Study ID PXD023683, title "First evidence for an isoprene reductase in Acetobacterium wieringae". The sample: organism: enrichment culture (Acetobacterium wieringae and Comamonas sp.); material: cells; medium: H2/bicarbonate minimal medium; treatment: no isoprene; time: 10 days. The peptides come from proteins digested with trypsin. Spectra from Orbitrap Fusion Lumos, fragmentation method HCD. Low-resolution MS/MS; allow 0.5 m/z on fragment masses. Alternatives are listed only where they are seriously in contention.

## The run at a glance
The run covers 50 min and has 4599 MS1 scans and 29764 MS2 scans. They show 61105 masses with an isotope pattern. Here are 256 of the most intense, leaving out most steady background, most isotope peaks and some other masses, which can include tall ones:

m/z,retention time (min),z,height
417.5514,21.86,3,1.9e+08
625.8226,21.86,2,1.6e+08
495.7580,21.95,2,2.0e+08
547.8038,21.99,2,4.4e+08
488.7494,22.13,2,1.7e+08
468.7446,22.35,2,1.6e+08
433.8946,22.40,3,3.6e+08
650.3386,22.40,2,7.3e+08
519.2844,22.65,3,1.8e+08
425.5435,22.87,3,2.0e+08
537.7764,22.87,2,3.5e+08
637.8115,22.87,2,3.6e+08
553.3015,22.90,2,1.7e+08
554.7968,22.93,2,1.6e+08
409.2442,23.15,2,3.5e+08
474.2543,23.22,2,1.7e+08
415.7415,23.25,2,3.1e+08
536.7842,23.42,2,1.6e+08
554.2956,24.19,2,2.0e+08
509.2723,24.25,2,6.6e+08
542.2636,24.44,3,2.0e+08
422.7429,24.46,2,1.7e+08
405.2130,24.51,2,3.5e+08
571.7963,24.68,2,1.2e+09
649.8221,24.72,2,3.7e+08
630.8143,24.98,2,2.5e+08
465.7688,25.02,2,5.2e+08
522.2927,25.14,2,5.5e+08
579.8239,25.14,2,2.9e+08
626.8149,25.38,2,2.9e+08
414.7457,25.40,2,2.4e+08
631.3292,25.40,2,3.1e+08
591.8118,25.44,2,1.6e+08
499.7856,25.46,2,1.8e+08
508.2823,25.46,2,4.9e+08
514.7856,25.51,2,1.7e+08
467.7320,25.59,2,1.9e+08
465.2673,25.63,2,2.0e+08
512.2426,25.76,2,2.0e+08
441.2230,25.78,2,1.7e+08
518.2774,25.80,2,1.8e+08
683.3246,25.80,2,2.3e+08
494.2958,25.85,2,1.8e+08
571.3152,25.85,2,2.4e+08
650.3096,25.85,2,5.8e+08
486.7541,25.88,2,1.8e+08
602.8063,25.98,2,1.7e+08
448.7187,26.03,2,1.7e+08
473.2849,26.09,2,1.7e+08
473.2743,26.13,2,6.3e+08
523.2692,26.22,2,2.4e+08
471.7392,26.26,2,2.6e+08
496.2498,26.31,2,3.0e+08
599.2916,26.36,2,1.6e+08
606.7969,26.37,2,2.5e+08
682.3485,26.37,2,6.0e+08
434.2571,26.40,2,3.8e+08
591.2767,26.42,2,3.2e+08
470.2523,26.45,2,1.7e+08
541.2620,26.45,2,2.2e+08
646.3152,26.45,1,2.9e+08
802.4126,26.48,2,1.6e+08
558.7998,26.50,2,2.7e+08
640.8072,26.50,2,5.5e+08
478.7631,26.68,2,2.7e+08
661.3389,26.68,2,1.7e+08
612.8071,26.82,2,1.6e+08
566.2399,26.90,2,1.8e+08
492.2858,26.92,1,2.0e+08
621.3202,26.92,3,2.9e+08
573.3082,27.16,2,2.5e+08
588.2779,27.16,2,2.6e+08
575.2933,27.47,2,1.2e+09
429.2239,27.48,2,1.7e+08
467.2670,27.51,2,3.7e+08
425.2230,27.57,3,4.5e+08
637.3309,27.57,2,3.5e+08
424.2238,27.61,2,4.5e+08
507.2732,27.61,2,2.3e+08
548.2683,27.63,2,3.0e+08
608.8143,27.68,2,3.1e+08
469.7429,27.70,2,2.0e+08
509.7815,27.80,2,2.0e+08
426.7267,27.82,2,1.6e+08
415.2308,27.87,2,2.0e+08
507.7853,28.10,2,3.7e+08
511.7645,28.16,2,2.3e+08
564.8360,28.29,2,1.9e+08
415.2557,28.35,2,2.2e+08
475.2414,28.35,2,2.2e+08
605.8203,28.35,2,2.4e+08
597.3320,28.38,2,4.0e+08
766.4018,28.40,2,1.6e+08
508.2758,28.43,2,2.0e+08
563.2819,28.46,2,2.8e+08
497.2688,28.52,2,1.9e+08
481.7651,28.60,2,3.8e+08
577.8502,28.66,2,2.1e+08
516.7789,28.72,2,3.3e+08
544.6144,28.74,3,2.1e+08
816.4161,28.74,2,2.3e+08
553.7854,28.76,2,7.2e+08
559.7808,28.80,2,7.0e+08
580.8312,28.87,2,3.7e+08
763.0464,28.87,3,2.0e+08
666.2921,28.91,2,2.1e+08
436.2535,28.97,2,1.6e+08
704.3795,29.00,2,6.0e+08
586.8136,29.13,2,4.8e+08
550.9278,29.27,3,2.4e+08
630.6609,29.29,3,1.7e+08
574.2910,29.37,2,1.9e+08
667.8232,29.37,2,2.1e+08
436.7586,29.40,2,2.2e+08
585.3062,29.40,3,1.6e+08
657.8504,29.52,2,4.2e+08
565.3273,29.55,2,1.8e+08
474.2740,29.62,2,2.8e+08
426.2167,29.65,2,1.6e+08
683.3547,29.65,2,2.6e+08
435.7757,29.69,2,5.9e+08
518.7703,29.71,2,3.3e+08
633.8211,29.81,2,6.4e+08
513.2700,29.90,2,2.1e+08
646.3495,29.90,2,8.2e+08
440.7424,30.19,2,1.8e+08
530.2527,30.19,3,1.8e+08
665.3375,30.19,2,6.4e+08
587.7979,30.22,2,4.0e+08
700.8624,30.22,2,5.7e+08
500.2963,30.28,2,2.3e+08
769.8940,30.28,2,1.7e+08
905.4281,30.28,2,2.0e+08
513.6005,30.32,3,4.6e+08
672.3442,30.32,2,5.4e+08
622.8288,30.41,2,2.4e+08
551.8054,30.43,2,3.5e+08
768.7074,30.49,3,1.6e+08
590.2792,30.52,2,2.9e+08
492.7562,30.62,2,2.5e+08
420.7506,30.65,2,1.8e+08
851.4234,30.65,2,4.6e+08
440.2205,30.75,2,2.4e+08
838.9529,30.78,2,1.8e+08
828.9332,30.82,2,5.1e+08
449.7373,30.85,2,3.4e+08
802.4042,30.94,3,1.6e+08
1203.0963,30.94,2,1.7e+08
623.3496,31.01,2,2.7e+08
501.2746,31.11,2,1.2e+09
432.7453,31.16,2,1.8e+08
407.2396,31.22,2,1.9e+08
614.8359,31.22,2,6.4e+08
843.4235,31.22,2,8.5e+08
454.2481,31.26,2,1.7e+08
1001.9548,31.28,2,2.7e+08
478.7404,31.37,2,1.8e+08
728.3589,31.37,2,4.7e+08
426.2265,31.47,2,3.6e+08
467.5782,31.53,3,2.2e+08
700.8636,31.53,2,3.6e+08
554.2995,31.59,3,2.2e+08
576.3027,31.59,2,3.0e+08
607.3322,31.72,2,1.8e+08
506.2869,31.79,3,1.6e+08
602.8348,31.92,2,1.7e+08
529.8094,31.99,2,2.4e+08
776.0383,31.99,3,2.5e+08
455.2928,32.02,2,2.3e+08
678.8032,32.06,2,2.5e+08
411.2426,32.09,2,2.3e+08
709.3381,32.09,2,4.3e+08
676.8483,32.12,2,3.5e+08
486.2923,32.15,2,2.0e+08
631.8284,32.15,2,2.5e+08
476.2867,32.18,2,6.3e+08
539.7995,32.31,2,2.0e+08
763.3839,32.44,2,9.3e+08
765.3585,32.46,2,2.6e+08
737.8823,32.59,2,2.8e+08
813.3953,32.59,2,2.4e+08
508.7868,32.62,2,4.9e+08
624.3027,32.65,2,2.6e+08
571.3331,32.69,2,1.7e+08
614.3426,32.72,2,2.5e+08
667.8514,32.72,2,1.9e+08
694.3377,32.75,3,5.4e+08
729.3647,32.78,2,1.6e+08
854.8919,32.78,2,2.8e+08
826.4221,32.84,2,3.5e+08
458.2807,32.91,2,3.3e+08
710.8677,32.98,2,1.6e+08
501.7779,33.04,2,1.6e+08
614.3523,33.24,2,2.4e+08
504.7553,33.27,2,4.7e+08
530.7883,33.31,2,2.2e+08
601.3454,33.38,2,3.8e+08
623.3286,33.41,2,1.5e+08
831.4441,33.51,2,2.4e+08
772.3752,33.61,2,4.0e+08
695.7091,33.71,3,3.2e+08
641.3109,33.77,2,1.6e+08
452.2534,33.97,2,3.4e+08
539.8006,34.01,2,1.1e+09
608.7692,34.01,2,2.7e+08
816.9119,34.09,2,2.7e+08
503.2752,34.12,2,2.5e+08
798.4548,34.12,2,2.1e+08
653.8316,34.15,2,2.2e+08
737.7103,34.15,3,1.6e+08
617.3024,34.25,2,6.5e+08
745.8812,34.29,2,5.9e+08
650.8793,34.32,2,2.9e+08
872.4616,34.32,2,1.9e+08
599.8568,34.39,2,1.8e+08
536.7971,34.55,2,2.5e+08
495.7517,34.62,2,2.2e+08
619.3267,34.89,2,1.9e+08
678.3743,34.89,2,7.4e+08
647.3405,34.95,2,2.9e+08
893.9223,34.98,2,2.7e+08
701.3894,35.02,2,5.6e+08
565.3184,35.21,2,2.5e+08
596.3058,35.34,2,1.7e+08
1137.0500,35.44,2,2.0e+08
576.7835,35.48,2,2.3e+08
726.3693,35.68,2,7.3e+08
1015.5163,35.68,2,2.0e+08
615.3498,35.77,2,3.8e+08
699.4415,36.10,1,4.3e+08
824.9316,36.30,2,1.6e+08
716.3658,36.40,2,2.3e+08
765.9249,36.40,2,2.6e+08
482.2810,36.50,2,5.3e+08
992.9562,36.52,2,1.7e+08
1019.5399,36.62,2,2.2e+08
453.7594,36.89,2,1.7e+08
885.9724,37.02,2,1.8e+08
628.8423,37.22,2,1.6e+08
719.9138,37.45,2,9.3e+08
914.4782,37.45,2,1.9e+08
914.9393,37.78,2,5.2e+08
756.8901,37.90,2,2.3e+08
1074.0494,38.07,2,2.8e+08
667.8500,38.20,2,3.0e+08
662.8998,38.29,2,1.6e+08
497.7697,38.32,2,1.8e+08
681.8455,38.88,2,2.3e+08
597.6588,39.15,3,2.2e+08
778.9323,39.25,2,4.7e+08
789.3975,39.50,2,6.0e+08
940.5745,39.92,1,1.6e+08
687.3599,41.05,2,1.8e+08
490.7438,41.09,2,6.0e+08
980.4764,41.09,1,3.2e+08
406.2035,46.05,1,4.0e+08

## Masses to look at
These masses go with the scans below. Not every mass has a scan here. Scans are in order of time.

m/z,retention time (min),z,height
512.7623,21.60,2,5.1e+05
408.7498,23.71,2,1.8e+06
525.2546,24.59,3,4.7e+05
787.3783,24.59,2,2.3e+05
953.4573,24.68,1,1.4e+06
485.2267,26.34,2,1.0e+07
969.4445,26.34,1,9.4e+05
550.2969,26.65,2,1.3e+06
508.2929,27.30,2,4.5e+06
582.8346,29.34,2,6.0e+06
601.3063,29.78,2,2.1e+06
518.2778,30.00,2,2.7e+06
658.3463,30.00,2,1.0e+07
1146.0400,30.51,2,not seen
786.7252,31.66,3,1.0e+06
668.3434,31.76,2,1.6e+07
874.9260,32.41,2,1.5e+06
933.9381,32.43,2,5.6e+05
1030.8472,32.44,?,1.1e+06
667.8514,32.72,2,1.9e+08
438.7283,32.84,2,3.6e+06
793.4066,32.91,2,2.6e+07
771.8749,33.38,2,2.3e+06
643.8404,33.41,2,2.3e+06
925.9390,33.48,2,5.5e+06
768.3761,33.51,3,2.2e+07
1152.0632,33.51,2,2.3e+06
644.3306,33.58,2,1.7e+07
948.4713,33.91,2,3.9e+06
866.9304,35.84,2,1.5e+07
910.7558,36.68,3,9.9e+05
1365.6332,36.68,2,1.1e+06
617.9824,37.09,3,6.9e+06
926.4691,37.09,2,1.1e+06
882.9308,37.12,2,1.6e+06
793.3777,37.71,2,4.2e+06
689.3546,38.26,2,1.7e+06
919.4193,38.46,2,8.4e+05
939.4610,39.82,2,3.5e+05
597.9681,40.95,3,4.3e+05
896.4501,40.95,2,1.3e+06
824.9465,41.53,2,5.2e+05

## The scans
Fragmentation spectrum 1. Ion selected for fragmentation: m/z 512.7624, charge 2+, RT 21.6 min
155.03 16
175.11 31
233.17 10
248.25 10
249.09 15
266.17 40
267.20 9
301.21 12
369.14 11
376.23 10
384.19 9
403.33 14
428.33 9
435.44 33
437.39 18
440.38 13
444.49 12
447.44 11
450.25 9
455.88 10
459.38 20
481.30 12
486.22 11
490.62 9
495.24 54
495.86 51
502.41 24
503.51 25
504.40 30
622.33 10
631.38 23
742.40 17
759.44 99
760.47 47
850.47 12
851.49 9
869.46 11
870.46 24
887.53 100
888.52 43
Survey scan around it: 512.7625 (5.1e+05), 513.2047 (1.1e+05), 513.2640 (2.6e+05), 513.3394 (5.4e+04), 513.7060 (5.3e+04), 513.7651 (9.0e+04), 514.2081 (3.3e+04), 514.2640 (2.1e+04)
Suggested sequence: HQQEVIDR
Posterior probability: 99%
Peak identities: {"175.11": "y1", "248.25": "b2-H2O", "249.09": "b2-NH3", "266.17": "b2", "376.23": "b3-H2O", "403.33": "y3", "435.44": "y7-H2O^2", "444.49": "y7^2", "502.41": "y4", "622.33": "b5", "631.38": "y5", "742.40": "y6-NH3", "759.44": "y6", "760.47": "y6 isotope", "850.47": "b7", "869.46": "y7-H2O", "870.46": "y7-NH3", "887.53": "y7", "888.52": "y7 isotope"}

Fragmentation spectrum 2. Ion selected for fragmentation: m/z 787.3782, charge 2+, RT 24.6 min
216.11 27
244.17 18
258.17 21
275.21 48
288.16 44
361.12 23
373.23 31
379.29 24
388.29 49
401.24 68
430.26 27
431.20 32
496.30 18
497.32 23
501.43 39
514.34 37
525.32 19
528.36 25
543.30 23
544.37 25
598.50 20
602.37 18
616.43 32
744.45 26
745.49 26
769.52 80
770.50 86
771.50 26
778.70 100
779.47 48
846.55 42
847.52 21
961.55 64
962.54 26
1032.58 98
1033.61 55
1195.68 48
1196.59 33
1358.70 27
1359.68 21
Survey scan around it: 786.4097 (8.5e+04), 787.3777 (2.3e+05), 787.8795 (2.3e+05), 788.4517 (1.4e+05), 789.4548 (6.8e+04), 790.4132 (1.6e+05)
Suggested sequence: QSYYADTENNIKK
Posterior probability: 99%
Peak identities: {"216.11": "b2", "258.17": "y2-NH3", "275.21": "y2", "361.12": "b3-H2O", "373.23": "y6^2", "379.29": "b3", "388.29": "y3", "525.32": "b4-NH3", "598.50": "y10^2 or y5-H2O", "616.43": "y5", "745.49": "y6", "778.70": "p-H2O^2", "846.55": "y7", "847.52": "y7 isotope", "961.55": "y8", "962.54": "y8 isotope", "1032.58": "y9", "1033.61": "y9 isotope", "1195.68": "y10", "1196.59": "y10 isotope", "1358.70": "y11", "1359.68": "y11 isotope"}

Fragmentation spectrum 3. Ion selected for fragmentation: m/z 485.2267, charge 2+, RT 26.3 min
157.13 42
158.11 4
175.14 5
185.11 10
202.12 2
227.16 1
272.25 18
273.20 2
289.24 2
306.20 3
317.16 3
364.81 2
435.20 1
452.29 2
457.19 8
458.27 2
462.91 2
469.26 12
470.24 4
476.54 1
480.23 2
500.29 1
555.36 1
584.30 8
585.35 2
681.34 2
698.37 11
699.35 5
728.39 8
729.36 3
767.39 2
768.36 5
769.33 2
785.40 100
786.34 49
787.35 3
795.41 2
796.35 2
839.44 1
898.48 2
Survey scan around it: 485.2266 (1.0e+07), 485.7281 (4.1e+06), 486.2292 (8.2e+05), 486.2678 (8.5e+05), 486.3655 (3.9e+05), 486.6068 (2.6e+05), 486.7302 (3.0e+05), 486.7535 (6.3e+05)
Suggested sequence: AISNDYMR
Posterior probability: 99%
Peak identities: {"157.13": "a2", "175.14": "y1", "185.11": "b2", "272.25": "b3", "306.20": "y2", "452.29": "y3-NH3", "469.26": "y3", "470.24": "y3 isotope", "584.30": "y4", "585.35": "y4 isotope", "698.37": "y5", "699.35": "y5 isotope", "768.36": "y6-NH3", "769.33": "y6-NH3 isotope", "785.40": "y6", "786.34": "y6 isotope", "795.41": "b7"}

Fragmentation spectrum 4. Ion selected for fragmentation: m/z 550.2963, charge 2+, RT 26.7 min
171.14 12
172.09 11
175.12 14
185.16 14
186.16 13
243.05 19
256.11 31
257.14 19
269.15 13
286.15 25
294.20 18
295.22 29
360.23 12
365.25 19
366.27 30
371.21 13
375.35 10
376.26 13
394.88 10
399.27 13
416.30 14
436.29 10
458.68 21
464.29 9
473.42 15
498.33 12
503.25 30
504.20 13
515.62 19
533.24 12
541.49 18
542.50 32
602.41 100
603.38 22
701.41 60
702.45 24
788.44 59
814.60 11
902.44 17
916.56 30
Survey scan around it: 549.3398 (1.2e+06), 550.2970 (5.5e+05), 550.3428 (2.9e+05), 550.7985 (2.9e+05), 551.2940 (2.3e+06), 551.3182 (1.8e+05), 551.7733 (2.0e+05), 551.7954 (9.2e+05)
Suggested sequence: GNNLVVSPSGR
Posterior probability: 99%
Peak identities: {"172.09": "b2", "175.12": "y1", "269.15": "b3-NH3", "286.15": "b3", "371.21": "a4", "399.27": "b4", "416.30": "y4", "498.33": "b5", "503.25": "y5", "504.20": "y5 isotope", "541.49": "p-H2O^2", "602.41": "y6", "603.38": "y6 isotope", "701.41": "y7", "702.45": "y7 isotope", "814.60": "y8"}

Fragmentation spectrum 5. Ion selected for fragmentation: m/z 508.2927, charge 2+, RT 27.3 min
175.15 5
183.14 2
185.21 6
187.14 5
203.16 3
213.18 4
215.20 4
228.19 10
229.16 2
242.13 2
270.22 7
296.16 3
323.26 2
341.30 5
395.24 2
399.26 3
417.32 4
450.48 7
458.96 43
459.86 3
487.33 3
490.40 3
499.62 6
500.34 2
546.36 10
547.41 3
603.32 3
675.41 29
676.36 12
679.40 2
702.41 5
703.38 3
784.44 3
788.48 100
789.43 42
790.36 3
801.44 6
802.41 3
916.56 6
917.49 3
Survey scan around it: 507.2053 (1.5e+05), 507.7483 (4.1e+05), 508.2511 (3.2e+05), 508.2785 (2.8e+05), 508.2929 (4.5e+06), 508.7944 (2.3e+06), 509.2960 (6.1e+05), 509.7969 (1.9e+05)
Suggested sequence: VKLEELER
Posterior probability: 99%
Peak identities: {"175.15": "y1", "228.19": "b2", "323.26": "b3-H2O", "341.30": "b3", "399.26": "y3-H2O", "417.32": "y3", "458.96": "y7^2", "546.36": "y4", "547.41": "y4 isotope", "675.41": "y5", "676.36": "y5 isotope", "788.48": "y6", "789.43": "y6 isotope", "916.56": "y7", "917.49": "y7 isotope"}

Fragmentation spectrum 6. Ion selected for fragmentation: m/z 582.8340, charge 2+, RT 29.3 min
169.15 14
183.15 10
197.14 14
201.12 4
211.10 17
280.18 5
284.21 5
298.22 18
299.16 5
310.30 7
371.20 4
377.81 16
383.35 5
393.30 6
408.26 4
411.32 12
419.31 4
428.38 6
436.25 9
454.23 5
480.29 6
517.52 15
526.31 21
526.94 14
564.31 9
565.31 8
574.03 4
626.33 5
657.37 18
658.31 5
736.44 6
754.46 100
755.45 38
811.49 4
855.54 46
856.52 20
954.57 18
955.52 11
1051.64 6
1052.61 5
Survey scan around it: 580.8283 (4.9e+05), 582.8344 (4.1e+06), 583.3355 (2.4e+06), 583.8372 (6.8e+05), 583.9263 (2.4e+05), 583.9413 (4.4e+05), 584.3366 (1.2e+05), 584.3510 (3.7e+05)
Suggested sequence: LPVTPPGVEQK
Posterior probability: 99%
Peak identities: {"183.15": "a2", "211.10": "b2", "310.30": "b3", "377.81": "y7^2", "383.35": "a4", "393.30": "b4-H2O", "411.32": "b4", "419.31": "y8-H2O^2", "428.38": "y8^2", "480.29": "a5", "517.52": "y10-H2O^2", "526.31": "y10^2", "574.03": "p-H2O^2", "657.37": "y6", "658.31": "y6 isotope", "736.44": "y7-H2O", "754.46": "y7", "755.45": "y7 isotope", "855.54": "y8", "856.52": "y8 isotope", "954.57": "y9", "955.52": "y9 isotope", "1051.64": "y10", "1052.61": "y10 isotope"}

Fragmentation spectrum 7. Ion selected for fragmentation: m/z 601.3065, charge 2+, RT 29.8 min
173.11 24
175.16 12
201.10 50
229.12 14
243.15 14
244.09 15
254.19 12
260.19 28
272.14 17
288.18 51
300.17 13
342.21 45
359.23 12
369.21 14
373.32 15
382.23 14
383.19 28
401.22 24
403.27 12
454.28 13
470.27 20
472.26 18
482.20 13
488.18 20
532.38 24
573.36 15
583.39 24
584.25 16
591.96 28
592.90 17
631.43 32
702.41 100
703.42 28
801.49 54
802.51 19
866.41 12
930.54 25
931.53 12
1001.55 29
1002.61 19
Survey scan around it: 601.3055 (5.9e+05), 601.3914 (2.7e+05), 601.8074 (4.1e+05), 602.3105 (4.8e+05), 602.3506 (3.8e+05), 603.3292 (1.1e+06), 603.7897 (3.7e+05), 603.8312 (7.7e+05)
Suggested sequence: EAAEVAVEDIR
Posterior probability: 99%
Peak identities: {"173.11": "a2", "175.16": "y1", "201.10": "b2", "244.09": "a3", "254.19": "b3-H2O", "272.14": "b3", "288.18": "y2", "383.19": "b4-H2O", "401.22": "b4", "403.27": "y3", "472.26": "a5", "482.20": "b5-H2O", "532.38": "y4", "631.43": "y5", "702.41": "y6", "703.42": "y6 isotope", "801.49": "y7", "802.51": "y7 isotope", "930.54": "y8", "931.53": "y8 isotope", "1001.55": "y9", "1002.61": "y9 isotope"}

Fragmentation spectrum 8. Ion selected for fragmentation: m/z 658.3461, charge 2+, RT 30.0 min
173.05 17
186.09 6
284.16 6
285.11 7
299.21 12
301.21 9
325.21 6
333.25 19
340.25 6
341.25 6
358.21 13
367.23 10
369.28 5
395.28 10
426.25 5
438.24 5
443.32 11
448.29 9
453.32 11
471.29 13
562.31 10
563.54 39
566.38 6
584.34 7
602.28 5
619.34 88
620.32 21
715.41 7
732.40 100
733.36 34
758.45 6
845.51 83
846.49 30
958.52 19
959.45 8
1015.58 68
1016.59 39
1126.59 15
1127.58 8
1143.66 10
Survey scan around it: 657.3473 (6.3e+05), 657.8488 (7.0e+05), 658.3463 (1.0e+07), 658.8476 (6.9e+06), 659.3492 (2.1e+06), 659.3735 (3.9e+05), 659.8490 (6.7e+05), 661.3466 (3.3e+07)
Suggested sequence: TAQGLILGNDGEK
Posterior probability: 99%
Peak identities: {"173.05": "b2", "284.16": "b3-NH3", "301.21": "b3", "333.25": "y3", "340.25": "b4-H2O", "358.21": "b4", "443.32": "a5", "448.29": "y4", "453.32": "b5-H2O", "471.29": "b5", "562.31": "y5", "563.54": "y11-H2O^2", "566.38": "b6-H2O", "584.34": "b6", "602.28": "y6-NH3", "619.34": "y6", "620.32": "y6 isotope", "715.41": "y7-NH3", "732.40": "y7", "733.36": "y7 isotope", "845.51": "y8", "846.49": "y8 isotope", "958.52": "y9", "959.45": "y9 isotope", "1015.58": "y10", "1016.59": "y10 isotope", "1126.59": "y11-NH3", "1127.58": "y11-NH3 isotope", "1143.66": "y11"}

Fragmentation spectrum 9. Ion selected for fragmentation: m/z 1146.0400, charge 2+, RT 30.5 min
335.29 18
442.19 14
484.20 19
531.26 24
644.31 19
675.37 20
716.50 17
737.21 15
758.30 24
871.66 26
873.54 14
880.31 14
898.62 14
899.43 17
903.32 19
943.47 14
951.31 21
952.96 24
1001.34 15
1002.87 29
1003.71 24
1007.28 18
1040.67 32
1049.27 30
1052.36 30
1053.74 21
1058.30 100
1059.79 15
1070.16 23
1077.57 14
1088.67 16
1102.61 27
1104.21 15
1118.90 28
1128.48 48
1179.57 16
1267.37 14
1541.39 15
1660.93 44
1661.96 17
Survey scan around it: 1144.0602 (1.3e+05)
Suggested sequence: unidentified

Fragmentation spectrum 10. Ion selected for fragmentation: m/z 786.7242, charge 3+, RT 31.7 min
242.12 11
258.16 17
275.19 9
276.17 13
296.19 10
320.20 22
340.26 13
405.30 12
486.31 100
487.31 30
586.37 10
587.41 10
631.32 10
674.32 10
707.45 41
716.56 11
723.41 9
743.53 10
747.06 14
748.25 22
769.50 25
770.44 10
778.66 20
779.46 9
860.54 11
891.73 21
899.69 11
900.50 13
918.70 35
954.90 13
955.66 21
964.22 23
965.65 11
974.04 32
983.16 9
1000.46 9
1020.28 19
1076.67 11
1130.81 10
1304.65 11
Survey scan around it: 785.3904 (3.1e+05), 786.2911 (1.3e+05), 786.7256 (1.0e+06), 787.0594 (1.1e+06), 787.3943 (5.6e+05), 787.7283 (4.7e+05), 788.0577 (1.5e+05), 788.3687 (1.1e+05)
Suggested sequence: VGYLQQNAYNKDDTYVPLEK
Posterior probability: 90%
Peak identities: {"258.16": "y2-H2O", "276.17": "y2", "320.20": "b3", "405.30": "a4", "486.31": "y4", "487.31": "y4 isotope", "631.32": "b11-H2O^2", "769.50": "y13-H2O^2", "778.66": "y13^2", "899.69": "y15^2", "1020.28": "y17^2", "1304.65": "y11-NH3"}

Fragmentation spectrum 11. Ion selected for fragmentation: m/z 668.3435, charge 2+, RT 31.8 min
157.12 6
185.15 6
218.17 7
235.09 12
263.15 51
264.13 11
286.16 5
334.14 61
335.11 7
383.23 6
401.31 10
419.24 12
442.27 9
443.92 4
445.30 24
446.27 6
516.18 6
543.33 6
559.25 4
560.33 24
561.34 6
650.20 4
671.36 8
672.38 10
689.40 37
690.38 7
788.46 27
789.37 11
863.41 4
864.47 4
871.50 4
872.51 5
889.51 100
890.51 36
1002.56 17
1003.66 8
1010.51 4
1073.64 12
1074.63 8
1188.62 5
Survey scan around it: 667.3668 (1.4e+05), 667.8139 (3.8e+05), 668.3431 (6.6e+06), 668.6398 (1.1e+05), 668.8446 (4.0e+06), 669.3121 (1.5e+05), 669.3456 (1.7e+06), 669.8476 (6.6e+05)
Suggested sequence: FDAITVEN[Deamidated]NIAK
Posterior probability: 70%
Other candidates: FDAITVENN[Deamidated]IAK 30%
These differ only in where the modification sits.
Peak identities, taking the likeliest candidate: {"218.17": "y2", "235.09": "a2", "263.15": "b2", "334.14": "b3", "419.24": "a4", "445.30": "y4", "446.27": "y4 isotope", "543.33": "y5-NH3", "560.33": "y5", "561.34": "y5 isotope", "671.36": "y6-H2O", "672.38": "y6-NH3", "689.40": "y6", "690.38": "y6 isotope", "788.46": "y7", "789.37": "y7 isotope", "863.41": "a8", "871.50": "y8-H2O", "872.51": "y8-NH3", "889.51": "y8", "890.51": "y8 isotope", "1002.56": "y9", "1003.66": "y9 isotope", "1073.64": "y10", "1074.63": "y10 isotope", "1188.62": "y11"}

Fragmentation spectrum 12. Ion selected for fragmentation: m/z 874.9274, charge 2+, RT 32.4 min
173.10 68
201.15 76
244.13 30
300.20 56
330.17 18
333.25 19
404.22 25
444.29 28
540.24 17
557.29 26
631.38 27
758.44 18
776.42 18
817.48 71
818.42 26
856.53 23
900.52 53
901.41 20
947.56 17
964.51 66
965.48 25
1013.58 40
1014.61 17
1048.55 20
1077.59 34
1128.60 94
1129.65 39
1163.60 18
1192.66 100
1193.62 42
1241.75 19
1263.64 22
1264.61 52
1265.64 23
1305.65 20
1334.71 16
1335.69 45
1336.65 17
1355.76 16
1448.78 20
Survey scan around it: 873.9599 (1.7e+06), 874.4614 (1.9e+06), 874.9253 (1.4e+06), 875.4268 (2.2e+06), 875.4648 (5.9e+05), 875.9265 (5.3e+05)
Suggested sequence: SIENIDIM[Oxidation]GENISAAR
Posterior probability: 99%
Peak identities: {"173.10": "a2", "201.15": "b2", "300.20": "y3-NH3", "330.17": "b3", "404.22": "y4", "444.29": "b4", "540.24": "b5-NH3", "557.29": "b5", "631.38": "y6", "817.48": "y8", "818.42": "y8 isotope", "947.56": "y9-NH3", "964.51": "y9", "965.48": "y9 isotope", "1077.59": "y10", "1192.66": "y11", "1193.62": "y11 isotope", "1305.65": "y12"}

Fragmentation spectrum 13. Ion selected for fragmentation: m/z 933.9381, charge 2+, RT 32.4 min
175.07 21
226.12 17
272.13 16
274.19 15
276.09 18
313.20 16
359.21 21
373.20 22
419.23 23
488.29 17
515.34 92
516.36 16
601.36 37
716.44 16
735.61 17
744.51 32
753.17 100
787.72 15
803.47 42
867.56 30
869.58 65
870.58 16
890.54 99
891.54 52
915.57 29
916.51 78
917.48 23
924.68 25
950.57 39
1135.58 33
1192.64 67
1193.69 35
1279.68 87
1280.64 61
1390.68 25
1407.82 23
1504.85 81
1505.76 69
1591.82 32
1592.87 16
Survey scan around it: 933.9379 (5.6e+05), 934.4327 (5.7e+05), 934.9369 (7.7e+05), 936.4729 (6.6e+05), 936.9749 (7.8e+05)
Suggested sequence: GAM[Oxidation]SPQSGGQFSDLEIAR
Posterior probability: 99%
Peak identities: {"175.07": "y1", "276.09": "b3", "359.21": "y3", "488.29": "y4", "601.36": "y5", "716.44": "y6", "753.17": "y14^2", "787.72": "y15-H2O^2", "803.47": "y7", "950.57": "y8", "1135.58": "y10", "1192.64": "y11", "1193.69": "y11 isotope", "1279.68": "y12", "1280.64": "y12 isotope", "1390.68": "y13-NH3", "1407.82": "y13", "1504.85": "y14", "1505.76": "y14 isotope", "1591.82": "y15", "1592.87": "y15 isotope"}

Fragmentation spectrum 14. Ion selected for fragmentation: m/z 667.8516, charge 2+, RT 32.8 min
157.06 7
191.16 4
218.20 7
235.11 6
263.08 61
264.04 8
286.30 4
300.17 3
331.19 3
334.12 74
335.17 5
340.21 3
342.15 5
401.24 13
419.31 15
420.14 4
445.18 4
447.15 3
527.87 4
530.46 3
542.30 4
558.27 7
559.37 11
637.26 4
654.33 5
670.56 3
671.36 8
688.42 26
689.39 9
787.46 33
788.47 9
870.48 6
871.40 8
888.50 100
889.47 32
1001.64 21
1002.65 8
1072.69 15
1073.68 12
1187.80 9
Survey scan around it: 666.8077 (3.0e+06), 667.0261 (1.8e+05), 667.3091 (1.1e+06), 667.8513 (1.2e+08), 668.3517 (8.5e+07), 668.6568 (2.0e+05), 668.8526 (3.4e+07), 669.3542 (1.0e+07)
Suggested sequence: FDAITVENNIAK
Posterior probability: 99%
Peak identities: {"218.20": "y2", "235.11": "a2", "263.08": "b2", "331.19": "y3", "334.12": "b3", "419.31": "a4", "447.15": "b4", "527.87": "y10-H2O^2", "542.30": "y5-NH3", "559.37": "y5", "671.36": "y6-NH3", "688.42": "y6", "689.39": "y6 isotope", "787.46": "y7", "788.47": "y7 isotope", "870.48": "y8-H2O", "871.40": "y8-NH3", "888.50": "y8", "889.47": "y8 isotope", "1001.64": "y9", "1002.65": "y9 isotope", "1072.69": "y10", "1073.68": "y10 isotope", "1187.80": "y11"}

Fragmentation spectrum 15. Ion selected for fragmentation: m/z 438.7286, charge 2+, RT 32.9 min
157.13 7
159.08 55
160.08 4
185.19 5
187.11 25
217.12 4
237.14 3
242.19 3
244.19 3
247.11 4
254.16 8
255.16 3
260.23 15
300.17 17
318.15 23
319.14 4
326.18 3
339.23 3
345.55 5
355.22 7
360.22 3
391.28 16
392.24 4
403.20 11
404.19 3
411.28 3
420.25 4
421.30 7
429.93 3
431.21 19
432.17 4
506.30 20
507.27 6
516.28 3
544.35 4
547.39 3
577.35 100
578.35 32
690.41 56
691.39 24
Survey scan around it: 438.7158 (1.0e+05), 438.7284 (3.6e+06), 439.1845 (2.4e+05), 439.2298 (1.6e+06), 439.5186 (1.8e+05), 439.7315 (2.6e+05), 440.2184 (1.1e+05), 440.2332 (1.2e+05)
Suggested sequence: DAIADMIK
Posterior probability: 99%
Peak identities: {"159.08": "a2", "187.11": "b2", "242.19": "y2-H2O", "260.23": "y2", "300.17": "b3", "391.28": "y3", "392.24": "y3 isotope", "506.30": "y4", "507.27": "y4 isotope", "577.35": "y5", "578.35": "y5 isotope", "690.41": "y6", "691.39": "y6 isotope"}

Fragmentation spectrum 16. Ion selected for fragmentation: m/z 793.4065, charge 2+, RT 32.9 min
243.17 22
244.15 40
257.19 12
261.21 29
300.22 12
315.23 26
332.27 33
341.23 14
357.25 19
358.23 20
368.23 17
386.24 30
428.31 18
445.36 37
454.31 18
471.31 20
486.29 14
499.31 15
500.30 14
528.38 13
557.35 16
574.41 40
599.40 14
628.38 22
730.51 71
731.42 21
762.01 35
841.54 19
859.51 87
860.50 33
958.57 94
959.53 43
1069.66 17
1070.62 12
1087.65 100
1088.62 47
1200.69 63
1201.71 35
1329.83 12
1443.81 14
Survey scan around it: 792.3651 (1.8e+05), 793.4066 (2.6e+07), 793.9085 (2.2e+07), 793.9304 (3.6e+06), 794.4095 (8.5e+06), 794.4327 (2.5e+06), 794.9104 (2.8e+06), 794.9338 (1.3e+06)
Suggested sequence: AAGGELEVEGVELANK
Posterior probability: 99%
Peak identities: {"243.17": "y2-H2O", "244.15": "y2-NH3", "257.19": "b4", "261.21": "y2", "315.23": "y3-NH3", "332.27": "y3", "358.23": "a5", "368.23": "b5-H2O", "386.24": "b5", "428.31": "y4-NH3", "445.36": "y4", "471.31": "a6", "499.31": "b6", "557.35": "y5-NH3", "574.41": "y5", "628.38": "b7", "730.51": "y7", "731.42": "y7 isotope", "841.54": "y8-H2O", "859.51": "y8", "860.50": "y8 isotope", "958.57": "y9", "959.53": "y9 isotope", "1069.66": "y10-H2O", "1087.65": "y10", "1088.62": "y10 isotope", "1200.69": "y11", "1201.71": "y11 isotope", "1329.83": "y12", "1443.81": "y14"}

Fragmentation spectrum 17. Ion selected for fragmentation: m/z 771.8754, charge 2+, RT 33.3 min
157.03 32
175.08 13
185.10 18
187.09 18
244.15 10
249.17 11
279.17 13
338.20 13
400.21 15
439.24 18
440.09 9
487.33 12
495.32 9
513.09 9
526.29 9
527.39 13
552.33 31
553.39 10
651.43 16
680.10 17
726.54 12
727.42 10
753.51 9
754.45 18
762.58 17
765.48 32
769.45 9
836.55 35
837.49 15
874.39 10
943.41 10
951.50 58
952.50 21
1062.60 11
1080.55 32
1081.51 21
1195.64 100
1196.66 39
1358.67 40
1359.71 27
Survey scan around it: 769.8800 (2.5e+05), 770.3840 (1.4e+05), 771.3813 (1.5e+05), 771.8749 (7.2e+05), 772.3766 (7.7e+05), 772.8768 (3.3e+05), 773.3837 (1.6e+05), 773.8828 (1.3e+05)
Suggested sequence: ALYDEDANVLTYR
Posterior probability: 99%
Peak identities: {"157.03": "a2 or y1-H2O", "175.08": "y1", "185.10": "b2", "338.20": "y2", "439.24": "y3", "552.33": "y4", "553.39": "y4 isotope", "651.43": "y5", "680.10": "y11^2", "765.48": "y6", "836.55": "y7", "837.49": "y7 isotope", "874.39": "b8-H2O", "951.50": "y8", "952.50": "y8 isotope", "1062.60": "y9-H2O", "1080.55": "y9", "1081.51": "y9 isotope", "1195.64": "y10", "1196.66": "y10 isotope", "1358.67": "y11", "1359.71": "y11 isotope"}

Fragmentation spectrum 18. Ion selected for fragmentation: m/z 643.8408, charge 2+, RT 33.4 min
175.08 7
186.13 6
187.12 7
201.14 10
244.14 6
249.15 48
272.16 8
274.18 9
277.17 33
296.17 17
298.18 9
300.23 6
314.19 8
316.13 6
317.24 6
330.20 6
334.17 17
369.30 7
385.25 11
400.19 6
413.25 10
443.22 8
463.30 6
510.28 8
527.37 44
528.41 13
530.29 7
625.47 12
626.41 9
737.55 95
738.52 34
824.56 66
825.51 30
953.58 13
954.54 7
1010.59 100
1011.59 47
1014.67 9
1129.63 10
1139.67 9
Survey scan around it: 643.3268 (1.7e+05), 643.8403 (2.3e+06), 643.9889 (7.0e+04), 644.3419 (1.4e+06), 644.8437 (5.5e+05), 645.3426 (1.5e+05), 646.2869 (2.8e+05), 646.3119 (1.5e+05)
Suggested sequence: FEGESPLPLAAR
Posterior probability: 99%
Peak identities: {"175.08": "y1", "249.15": "a2", "277.17": "b2", "300.23": "y3-NH3", "316.13": "b3-H2O", "317.24": "y3", "334.17": "b3", "369.30": "y7^2", "413.25": "y4-NH3 or y8^2", "463.30": "b4", "510.28": "y5-NH3", "527.37": "y5", "528.41": "y5 isotope", "737.55": "y7", "738.52": "y7 isotope", "824.56": "y8", "825.51": "y8 isotope", "953.58": "y9", "954.54": "y9 isotope", "1010.59": "y10", "1011.59": "y10 isotope", "1139.67": "y11"}

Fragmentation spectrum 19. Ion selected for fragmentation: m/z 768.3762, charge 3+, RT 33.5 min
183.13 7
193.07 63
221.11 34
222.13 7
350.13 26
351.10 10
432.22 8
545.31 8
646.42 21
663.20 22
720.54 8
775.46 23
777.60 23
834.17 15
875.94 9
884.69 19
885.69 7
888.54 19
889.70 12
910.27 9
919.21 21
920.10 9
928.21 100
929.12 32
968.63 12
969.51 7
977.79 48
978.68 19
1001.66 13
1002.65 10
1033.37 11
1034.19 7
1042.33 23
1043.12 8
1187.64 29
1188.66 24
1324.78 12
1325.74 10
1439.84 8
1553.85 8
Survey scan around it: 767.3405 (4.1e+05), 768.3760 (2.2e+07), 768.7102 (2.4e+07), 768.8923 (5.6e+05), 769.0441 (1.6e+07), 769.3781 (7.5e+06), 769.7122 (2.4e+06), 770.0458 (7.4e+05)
Suggested sequence: GYEVSTINDHGEIIETLQER
Posterior probability: 99%
Peak identities: {"193.07": "a2", "221.11": "b2", "350.13": "b3", "432.22": "y3", "545.31": "y4", "646.42": "y5", "663.20": "y11^2", "720.54": "y12^2", "775.46": "y6", "777.60": "y13^2", "834.17": "y14^2", "884.69": "y15^2", "888.54": "y7", "889.70": "y7 isotope", "919.21": "y16-H2O^2", "928.21": "y16^2", "968.63": "y17-H2O^2", "977.79": "y17^2", "1001.66": "y8", "1002.65": "y8 isotope", "1042.33": "y18^2", "1187.64": "y10", "1188.66": "y10 isotope", "1324.78": "y11", "1325.74": "y11 isotope", "1439.84": "y12", "1553.85": "y13"}

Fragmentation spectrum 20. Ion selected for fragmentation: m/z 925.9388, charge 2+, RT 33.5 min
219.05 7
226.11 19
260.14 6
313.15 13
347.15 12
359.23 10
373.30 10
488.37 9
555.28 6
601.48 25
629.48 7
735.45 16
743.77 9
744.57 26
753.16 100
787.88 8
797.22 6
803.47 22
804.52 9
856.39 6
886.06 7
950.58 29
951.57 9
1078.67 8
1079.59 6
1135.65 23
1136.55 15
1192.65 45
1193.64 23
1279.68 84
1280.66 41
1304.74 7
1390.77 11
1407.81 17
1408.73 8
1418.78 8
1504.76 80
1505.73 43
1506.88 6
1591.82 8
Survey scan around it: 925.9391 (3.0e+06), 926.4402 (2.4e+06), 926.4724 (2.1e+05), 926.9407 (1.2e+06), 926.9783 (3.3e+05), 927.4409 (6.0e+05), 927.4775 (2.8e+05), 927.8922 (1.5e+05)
Compared with scan 13, the neutral mass is about 16.00 Da lighter. The peaks in common include scan 13's y8, y10, y11, y12, y13, y14, y14^2 and y15. Shifted by that mass: scan 13's b3 to 260.14.
Suggested sequence: GAMSPQSGGQFSDLEIAR
Posterior probability: 99%
Peak identities: {"260.14": "b3", "347.15": "b4", "359.23": "y3", "488.37": "y4", "555.28": "b6-NH3", "601.48": "y5", "753.16": "y14^2", "803.47": "y7", "804.52": "y7 isotope", "950.58": "y8", "951.57": "y8 isotope", "1078.67": "y9", "1079.59": "y9 isotope", "1135.65": "y10", "1136.55": "y10 isotope", "1192.65": "y11", "1193.64": "y11 isotope", "1279.68": "y12", "1280.66": "y12 isotope", "1390.77": "y13-NH3", "1407.81": "y13", "1408.73": "y13 isotope", "1504.76": "y14", "1505.73": "y14 isotope", "1591.82": "y15"}

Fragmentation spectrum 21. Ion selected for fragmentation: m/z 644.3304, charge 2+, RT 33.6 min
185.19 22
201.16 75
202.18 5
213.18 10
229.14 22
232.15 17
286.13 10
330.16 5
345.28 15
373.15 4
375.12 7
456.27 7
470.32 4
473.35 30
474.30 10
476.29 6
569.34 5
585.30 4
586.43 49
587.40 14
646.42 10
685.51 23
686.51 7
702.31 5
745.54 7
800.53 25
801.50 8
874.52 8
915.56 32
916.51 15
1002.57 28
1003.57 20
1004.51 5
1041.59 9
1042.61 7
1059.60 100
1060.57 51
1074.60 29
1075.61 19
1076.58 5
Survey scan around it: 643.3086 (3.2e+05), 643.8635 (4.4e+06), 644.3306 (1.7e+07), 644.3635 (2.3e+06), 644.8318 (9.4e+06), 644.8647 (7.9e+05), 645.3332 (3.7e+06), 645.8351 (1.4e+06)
Suggested sequence: DLGSDDVIQIGR
Posterior probability: 99%
Peak identities: {"201.16": "a2", "229.14": "b2", "232.15": "y2", "286.13": "b3", "345.28": "y3", "373.15": "b4", "456.27": "y4-NH3", "470.32": "b5-H2O", "473.35": "y4", "474.30": "y4 isotope", "569.34": "y5-NH3", "585.30": "b6-H2O", "586.43": "y5", "587.40": "y5 isotope", "685.51": "y6", "686.51": "y6 isotope", "702.31": "b7", "800.53": "y7", "801.50": "y7 isotope", "915.56": "y8", "916.51": "y8 isotope", "1002.57": "y9", "1003.57": "y9 isotope", "1041.59": "y10-H2O", "1059.60": "y10", "1060.57": "y10 isotope"}

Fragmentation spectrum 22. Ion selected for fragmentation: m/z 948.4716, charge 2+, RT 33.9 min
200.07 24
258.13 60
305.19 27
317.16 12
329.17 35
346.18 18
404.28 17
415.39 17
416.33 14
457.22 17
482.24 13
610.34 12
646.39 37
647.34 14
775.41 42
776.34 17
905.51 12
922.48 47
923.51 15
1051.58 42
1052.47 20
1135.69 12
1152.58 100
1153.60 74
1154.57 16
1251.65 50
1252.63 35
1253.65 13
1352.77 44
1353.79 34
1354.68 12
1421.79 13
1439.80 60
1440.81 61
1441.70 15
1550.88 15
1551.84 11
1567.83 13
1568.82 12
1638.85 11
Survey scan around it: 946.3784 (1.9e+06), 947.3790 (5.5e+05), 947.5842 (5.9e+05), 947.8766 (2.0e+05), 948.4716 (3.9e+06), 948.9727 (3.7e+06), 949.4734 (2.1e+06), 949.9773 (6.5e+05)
Suggested sequence: TGVAQSTVTEFENQVSAK
Posterior probability: 99%
Peak identities: {"200.07": "y2-H2O", "258.13": "b3", "305.19": "y3", "329.17": "b4", "404.28": "y4", "457.22": "b5", "646.39": "y6", "647.34": "y6 isotope", "775.41": "y7", "776.34": "y7 isotope", "905.51": "y8-NH3", "922.48": "y8", "923.51": "y8 isotope", "1051.58": "y9", "1052.47": "y9 isotope", "1152.58": "y10", "1153.60": "y10 isotope", "1251.65": "y11", "1252.63": "y11 isotope", "1352.77": "y12", "1353.79": "y12 isotope", "1421.79": "y13-H2O", "1439.80": "y13", "1440.81": "y13 isotope", "1567.83": "y14", "1568.82": "y14 isotope", "1638.85": "y15"}

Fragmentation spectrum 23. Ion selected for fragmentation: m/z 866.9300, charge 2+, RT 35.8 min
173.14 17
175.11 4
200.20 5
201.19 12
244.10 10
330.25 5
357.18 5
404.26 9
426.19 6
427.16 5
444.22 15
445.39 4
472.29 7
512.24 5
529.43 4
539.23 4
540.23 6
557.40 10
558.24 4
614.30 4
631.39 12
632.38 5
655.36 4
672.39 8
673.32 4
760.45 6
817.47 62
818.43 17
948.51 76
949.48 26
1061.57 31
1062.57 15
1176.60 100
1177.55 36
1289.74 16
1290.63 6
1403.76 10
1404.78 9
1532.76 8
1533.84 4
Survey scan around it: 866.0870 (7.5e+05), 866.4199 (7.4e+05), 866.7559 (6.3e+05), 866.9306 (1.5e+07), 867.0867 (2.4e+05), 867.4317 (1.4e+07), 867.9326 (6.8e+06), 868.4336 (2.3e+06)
Against scan 12, the neutral mass is about 15.99 Da lighter. Recurring here: that scan's b2, b3, b4, b5, y4, y6 and y8. Moved by the same mass: that scan's y9 to 948.51, y10 to 1061.57, y11 to 1176.60, y12 to 1289.74.
Suggested sequence: SIENIDIMGENISAAR
Posterior probability: 99%
Peak identities: {"173.14": "a2", "175.11": "y1", "201.19": "b2", "330.25": "b3", "404.26": "y4", "426.19": "b4-H2O", "444.22": "b4", "445.39": "b4 isotope", "529.43": "a5", "539.23": "b5-H2O", "540.23": "b5-NH3", "557.40": "b5", "558.24": "b5 isotope", "614.30": "y6-NH3", "631.39": "y6", "632.38": "y6 isotope", "655.36": "b6-NH3", "672.39": "b6", "673.32": "b6 isotope", "760.45": "y7", "817.47": "y8", "818.43": "y8 isotope", "948.51": "y9", "949.48": "y9 isotope", "1061.57": "y10", "1062.57": "y10 isotope", "1176.60": "y11", "1177.55": "y11 isotope", "1289.74": "y12", "1290.63": "y12 isotope", "1403.76": "y13", "1404.78": "y13 isotope", "1532.76": "y14", "1533.84": "y14 isotope"}

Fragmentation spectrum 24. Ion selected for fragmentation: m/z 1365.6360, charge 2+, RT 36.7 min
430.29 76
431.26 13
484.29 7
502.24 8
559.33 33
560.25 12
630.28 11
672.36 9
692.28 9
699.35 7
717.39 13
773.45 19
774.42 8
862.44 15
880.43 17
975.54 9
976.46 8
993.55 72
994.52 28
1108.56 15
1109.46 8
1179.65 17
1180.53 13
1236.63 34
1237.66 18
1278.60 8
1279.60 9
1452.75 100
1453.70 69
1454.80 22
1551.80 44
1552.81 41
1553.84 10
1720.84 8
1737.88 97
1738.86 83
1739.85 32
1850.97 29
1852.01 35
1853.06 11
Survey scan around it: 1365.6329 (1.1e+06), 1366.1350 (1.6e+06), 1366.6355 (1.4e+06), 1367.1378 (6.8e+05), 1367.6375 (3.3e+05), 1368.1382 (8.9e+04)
Suggested sequence: AVDSEQSYIWVSEGADGYTIEPGTR
Posterior probability: 99%
Peak identities: {"430.29": "y4", "431.26": "y4 isotope", "484.29": "b5-H2O", "502.24": "b5", "559.33": "y5", "560.25": "y5 isotope", "630.28": "b6", "672.36": "y6", "699.35": "b7-H2O", "717.39": "b7", "773.45": "y7", "774.42": "y7 isotope", "862.44": "b8-H2O", "880.43": "b8", "975.54": "b9-H2O or y9-H2O", "993.55": "y9 or b9", "1108.56": "y10", "1109.46": "y10 isotope", "1179.65": "y11 or b10", "1236.63": "y12", "1237.66": "y12 isotope", "1278.60": "b11", "1452.75": "y14", "1453.70": "y14 isotope", "1551.80": "y15", "1552.81": "y15 isotope", "1720.84": "b16-NH3 or y16-NH3", "1737.88": "y16", "1738.86": "y16 isotope", "1850.97": "y17", "1852.01": "y17 isotope"}

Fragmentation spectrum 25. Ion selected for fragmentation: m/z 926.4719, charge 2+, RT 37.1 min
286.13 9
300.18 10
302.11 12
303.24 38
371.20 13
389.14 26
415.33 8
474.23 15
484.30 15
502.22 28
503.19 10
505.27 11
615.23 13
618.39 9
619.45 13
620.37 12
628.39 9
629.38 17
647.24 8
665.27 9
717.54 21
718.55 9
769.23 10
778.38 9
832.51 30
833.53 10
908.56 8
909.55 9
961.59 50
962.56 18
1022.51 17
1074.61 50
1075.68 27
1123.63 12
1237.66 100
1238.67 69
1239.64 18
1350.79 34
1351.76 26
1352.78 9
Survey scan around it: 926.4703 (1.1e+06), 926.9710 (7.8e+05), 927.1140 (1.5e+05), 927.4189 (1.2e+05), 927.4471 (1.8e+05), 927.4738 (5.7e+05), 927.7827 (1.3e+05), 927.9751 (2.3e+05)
Suggested sequence: ISDGEIYIEDVLSDKR
Posterior probability: 99%
Peak identities: {"286.13": "y2-NH3", "303.24": "y2", "474.23": "a5", "484.30": "b5-H2O", "502.22": "b5", "503.19": "b5 isotope", "505.27": "y4", "615.23": "b6", "618.39": "y5", "619.45": "y10^2", "717.54": "y6", "718.55": "y6 isotope", "769.23": "y13^2", "778.38": "b7", "832.51": "y7", "833.53": "y7 isotope", "961.59": "y8", "962.56": "y8 isotope", "1074.61": "y9", "1075.68": "y9 isotope", "1237.66": "y10", "1238.67": "y10 isotope", "1350.79": "y11", "1351.76": "y11 isotope"}

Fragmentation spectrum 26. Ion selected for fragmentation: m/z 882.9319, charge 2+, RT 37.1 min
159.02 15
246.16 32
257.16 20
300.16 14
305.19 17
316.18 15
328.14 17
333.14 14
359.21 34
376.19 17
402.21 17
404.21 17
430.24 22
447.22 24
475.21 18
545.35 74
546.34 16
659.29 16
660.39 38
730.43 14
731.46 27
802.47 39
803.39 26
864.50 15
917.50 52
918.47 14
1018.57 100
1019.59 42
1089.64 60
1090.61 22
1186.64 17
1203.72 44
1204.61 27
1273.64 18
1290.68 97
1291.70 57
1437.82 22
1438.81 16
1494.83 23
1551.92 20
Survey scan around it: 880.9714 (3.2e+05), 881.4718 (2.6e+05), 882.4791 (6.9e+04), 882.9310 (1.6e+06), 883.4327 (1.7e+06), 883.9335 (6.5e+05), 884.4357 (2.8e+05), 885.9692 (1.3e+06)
Suggested sequence: AAAGGFSNATDAADWLVK
Posterior probability: 99%
Peak identities: {"159.02": "imm W", "246.16": "y2", "300.16": "a5", "328.14": "b5", "359.21": "y3", "447.22": "a6", "475.21": "b6", "545.35": "y4", "546.34": "y4 isotope", "659.29": "b8-NH3", "660.39": "y5", "730.43": "b9-NH3", "731.46": "y6", "802.47": "y7", "917.50": "y8", "918.47": "y8 isotope", "1018.57": "y9", "1019.59": "y9 isotope", "1089.64": "y10", "1090.61": "y10 isotope", "1186.64": "y11-NH3", "1203.72": "y11", "1204.61": "y11 isotope", "1273.64": "y12-NH3", "1290.68": "y12", "1291.70": "y12 isotope", "1437.82": "y13", "1438.81": "y13 isotope", "1494.83": "y14", "1551.92": "y15"}

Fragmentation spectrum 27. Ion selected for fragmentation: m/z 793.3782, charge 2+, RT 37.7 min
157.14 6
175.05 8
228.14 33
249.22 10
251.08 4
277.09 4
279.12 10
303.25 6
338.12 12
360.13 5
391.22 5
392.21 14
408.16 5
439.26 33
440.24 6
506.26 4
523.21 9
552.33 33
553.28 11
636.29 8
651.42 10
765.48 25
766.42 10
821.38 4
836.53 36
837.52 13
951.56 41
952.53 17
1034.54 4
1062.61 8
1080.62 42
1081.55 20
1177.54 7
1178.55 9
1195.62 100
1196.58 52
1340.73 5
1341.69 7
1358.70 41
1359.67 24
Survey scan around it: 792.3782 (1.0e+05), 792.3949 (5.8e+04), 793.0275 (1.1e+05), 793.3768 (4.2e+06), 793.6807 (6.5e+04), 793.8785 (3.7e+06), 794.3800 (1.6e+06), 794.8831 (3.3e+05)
Relative to scan 17, the neutral mass is about 43.01 Da heavier. Shared peaks include that scan's y4, y5, y6, y7, y8, y9, y10 and y11. Shifted by that mass: scan 17's b2 to 228.14.
Suggested sequence: [Carbamyl]-ALYDEDANVLTYR
Posterior probability: 85%
Other candidates: anything else 15%
Peak identities: {"157.14": "y1-H2O", "175.05": "y1", "228.14": "b2", "338.12": "y2", "391.22": "b3", "439.26": "y3", "440.24": "y3 isotope", "506.26": "b4", "552.33": "y4", "553.28": "y4 isotope", "651.42": "y5", "765.48": "y6", "766.42": "y6 isotope", "821.38": "b7", "836.53": "y7", "837.52": "y7 isotope", "951.56": "y8", "952.53": "y8 isotope", "1034.54": "b9", "1062.61": "y9-H2O", "1080.62": "y9", "1081.55": "y9 isotope", "1177.54": "y10-H2O", "1178.55": "y10-NH3", "1195.62": "y10", "1196.58": "y10 isotope", "1340.73": "y11-H2O", "1341.69": "y11-NH3", "1358.70": "y11", "1359.67": "y11 isotope"}

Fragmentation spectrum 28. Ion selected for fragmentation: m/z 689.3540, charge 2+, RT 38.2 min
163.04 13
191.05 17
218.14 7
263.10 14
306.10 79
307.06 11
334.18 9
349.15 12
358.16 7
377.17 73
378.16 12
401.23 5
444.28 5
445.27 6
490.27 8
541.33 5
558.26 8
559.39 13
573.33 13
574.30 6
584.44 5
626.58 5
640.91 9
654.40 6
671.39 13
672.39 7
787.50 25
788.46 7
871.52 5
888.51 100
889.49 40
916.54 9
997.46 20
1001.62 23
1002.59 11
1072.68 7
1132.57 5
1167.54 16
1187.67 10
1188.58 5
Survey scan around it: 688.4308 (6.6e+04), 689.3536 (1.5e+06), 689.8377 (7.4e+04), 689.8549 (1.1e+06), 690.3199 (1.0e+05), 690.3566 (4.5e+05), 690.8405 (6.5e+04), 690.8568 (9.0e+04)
Relative to scan 14, the neutral mass is about 43.00 Da heavier. The peaks in common include that scan's y2, y5, y7, y8, y9, y10 and y11. Shifted by that mass: that scan's b2 to 306.10, b3 to 377.17, b4 to 490.27.
Suggested sequence: [Carbamyl]-FDAITVENNIAK
Posterior probability: 90%
Peak identities: {"163.04": "a1", "191.05": "b1", "218.14": "y2", "306.10": "b2", "349.15": "a3", "377.17": "b3", "378.16": "b3 isotope", "445.27": "y4", "490.27": "b4", "541.33": "y5-H2O", "559.39": "y5", "573.33": "b5-H2O", "671.39": "y6-NH3", "787.50": "y7", "788.46": "y7 isotope", "871.52": "y8-NH3", "888.51": "y8", "889.49": "y8 isotope", "916.54": "b8-NH3", "1001.62": "y9", "1002.59": "y9 isotope", "1072.68": "y10", "1132.57": "a10", "1187.67": "y11", "1188.58": "y11 isotope"}

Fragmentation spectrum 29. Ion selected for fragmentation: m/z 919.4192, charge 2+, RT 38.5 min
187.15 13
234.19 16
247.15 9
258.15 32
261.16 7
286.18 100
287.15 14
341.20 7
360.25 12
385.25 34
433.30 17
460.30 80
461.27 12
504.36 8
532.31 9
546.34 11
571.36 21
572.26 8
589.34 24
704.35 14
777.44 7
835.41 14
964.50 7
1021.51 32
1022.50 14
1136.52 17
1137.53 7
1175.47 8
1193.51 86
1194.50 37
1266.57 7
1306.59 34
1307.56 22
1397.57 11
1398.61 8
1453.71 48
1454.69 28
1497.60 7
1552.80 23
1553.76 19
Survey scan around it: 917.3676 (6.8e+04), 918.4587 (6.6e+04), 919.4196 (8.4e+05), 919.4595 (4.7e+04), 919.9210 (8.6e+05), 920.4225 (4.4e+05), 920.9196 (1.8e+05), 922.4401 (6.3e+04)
Suggested sequence: VWVFLGDGEMDEPESK
Posterior probability: 99%
Peak identities: {"234.19": "y2", "258.15": "a2", "286.18": "b2", "385.25": "b3", "460.30": "y4", "461.27": "y4 isotope", "504.36": "a4", "532.31": "b4", "571.36": "y5-H2O", "589.34": "y5", "704.35": "y6", "835.41": "y7", "964.50": "y8", "1021.51": "y9", "1022.50": "y9 isotope", "1136.52": "y10", "1137.53": "y10 isotope", "1175.47": "y11-H2O", "1193.51": "y11", "1194.50": "y11 isotope", "1306.59": "y12", "1307.56": "y12 isotope", "1453.71": "y13", "1454.69": "y13 isotope", "1552.80": "y14", "1553.76": "y14 isotope"}

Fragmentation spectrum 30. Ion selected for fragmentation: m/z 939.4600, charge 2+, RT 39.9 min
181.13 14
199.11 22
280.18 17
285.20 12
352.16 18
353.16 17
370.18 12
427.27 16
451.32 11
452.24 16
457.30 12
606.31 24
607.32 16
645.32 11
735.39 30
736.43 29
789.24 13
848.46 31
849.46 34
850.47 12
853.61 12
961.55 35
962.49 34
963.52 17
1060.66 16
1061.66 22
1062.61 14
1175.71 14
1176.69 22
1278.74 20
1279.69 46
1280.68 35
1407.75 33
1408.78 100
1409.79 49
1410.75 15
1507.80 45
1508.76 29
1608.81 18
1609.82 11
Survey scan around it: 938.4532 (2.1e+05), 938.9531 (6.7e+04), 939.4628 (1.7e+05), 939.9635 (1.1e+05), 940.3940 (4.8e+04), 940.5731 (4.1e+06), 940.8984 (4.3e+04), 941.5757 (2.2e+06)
Suggested sequence: N[Deamidated]GEPLSASIQTIEGFDAK
Posterior probability: 35%
Other candidates: AKFSTAM[Oxidation]PLPSANPGTAAE with an M+1 precursor 5%; anything else 60%
Peak identities, taking the likeliest candidate: {"285.20": "b3-NH3", "789.24": "y15^2", "853.61": "y16^2", "1279.69": "y12", "1280.68": "y12 isotope"}

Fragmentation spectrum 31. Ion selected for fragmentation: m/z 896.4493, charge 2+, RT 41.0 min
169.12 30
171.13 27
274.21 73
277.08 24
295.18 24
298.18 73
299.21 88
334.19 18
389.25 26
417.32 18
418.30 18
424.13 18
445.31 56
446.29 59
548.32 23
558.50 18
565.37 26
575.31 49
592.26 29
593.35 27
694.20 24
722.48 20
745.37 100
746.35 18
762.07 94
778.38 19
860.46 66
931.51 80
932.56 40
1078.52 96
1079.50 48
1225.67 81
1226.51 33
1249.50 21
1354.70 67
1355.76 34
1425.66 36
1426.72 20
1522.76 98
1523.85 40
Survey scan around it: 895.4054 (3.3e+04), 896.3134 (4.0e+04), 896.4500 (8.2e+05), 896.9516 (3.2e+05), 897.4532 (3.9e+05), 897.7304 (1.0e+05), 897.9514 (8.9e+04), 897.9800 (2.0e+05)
Suggested sequence: IGVPAEFFADGLADDVR
Posterior probability: 99%
Peak identities: {"171.13": "b2", "274.21": "y2", "389.25": "y3", "575.31": "y5", "745.37": "y7", "746.35": "y7 isotope", "762.07": "y14^2", "860.46": "y8", "931.51": "y9", "1078.52": "y10", "1079.50": "y10 isotope", "1225.67": "y11", "1226.51": "y11 isotope", "1354.70": "y12", "1355.76": "y12 isotope", "1425.66": "y13", "1426.72": "y13 isotope", "1522.76": "y14", "1523.85": "y14 isotope"}

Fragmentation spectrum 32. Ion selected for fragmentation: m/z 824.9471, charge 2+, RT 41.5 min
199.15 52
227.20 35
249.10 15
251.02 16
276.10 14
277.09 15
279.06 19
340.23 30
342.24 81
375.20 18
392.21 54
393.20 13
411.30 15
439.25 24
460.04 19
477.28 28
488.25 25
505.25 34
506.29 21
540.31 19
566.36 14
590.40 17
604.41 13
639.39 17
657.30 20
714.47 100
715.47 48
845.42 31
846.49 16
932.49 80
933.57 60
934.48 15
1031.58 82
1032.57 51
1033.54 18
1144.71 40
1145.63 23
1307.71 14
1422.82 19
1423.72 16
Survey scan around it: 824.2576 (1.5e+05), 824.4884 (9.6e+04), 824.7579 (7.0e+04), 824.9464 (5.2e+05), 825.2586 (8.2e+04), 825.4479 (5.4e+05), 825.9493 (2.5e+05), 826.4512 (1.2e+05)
Suggested sequence: LLDYLVSMPELVEK
Posterior probability: 99%
Peak identities: {"199.15": "a2", "227.20": "b2", "276.10": "y2", "342.24": "b3", "375.20": "y3", "477.28": "a4", "488.25": "y4", "505.25": "b4", "590.40": "a5", "714.47": "y6", "715.47": "y6 isotope", "845.42": "y7", "846.49": "y7 isotope", "932.49": "y8", "933.57": "y8 isotope", "1031.58": "y9", "1144.71": "y10", "1145.63": "y10 isotope", "1307.71": "y11", "1422.82": "y12", "1423.72": "y12 isotope"}

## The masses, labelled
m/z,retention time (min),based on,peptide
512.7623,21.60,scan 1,HQQEVIDR
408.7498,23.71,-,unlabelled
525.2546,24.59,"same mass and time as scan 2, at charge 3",QSYYADTENNIKK
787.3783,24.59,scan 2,QSYYADTENNIKK
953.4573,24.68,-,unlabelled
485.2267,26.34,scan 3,AISNDYMR
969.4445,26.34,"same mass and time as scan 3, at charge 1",AISNDYMR
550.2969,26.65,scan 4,GNNLVVSPSGR
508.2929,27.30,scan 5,VKLEELER
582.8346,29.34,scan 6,LPVTPPGVEQK
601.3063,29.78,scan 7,EAAEVAVEDIR
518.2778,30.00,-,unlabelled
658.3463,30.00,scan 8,TAQGLILGNDGEK
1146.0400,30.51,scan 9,unlabelled
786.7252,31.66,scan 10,VGYLQQNAYNKDDTYVPLEK
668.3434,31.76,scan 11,FDAITVEN[Deamidated]NIAK (site uncertain)
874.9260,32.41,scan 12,SIENIDIM[Oxidation]GENISAAR
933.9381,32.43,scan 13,GAM[Oxidation]SPQSGGQFSDLEIAR
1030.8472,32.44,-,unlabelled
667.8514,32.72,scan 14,FDAITVENNIAK
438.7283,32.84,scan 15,DAIADMIK
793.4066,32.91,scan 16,AAGGELEVEGVELANK
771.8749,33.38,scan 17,ALYDEDANVLTYR
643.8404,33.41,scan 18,FEGESPLPLAAR
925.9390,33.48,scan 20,GAMSPQSGGQFSDLEIAR
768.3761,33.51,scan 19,GYEVSTINDHGEIIETLQER
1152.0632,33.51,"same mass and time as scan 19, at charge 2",GYEVSTINDHGEIIETLQER
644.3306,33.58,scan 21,DLGSDDVIQIGR
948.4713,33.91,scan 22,TGVAQSTVTEFENQVSAK
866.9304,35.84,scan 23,SIENIDIMGENISAAR
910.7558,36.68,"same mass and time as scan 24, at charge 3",AVDSEQSYIWVSEGADGYTIEPGTR
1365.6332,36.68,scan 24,AVDSEQSYIWVSEGADGYTIEPGTR
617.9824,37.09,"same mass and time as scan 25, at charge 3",ISDGEIYIEDVLSDKR
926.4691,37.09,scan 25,ISDGEIYIEDVLSDKR
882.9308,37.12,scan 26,AAAGGFSNATDAADWLVK
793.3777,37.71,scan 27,[Carbamyl]-ALYDEDANVLTYR
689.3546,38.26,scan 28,[Carbamyl]-FDAITVENNIAK
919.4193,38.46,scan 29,VWVFLGDGEMDEPESK
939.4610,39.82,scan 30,N[Deamidated]GEPLSASIQTIEGFDAK (only a guess)
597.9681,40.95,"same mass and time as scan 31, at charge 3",IGVPAEFFADGLADDVR
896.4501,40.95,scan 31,IGVPAEFFADGLADDVR
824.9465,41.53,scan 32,LLDYLVSMPELVEK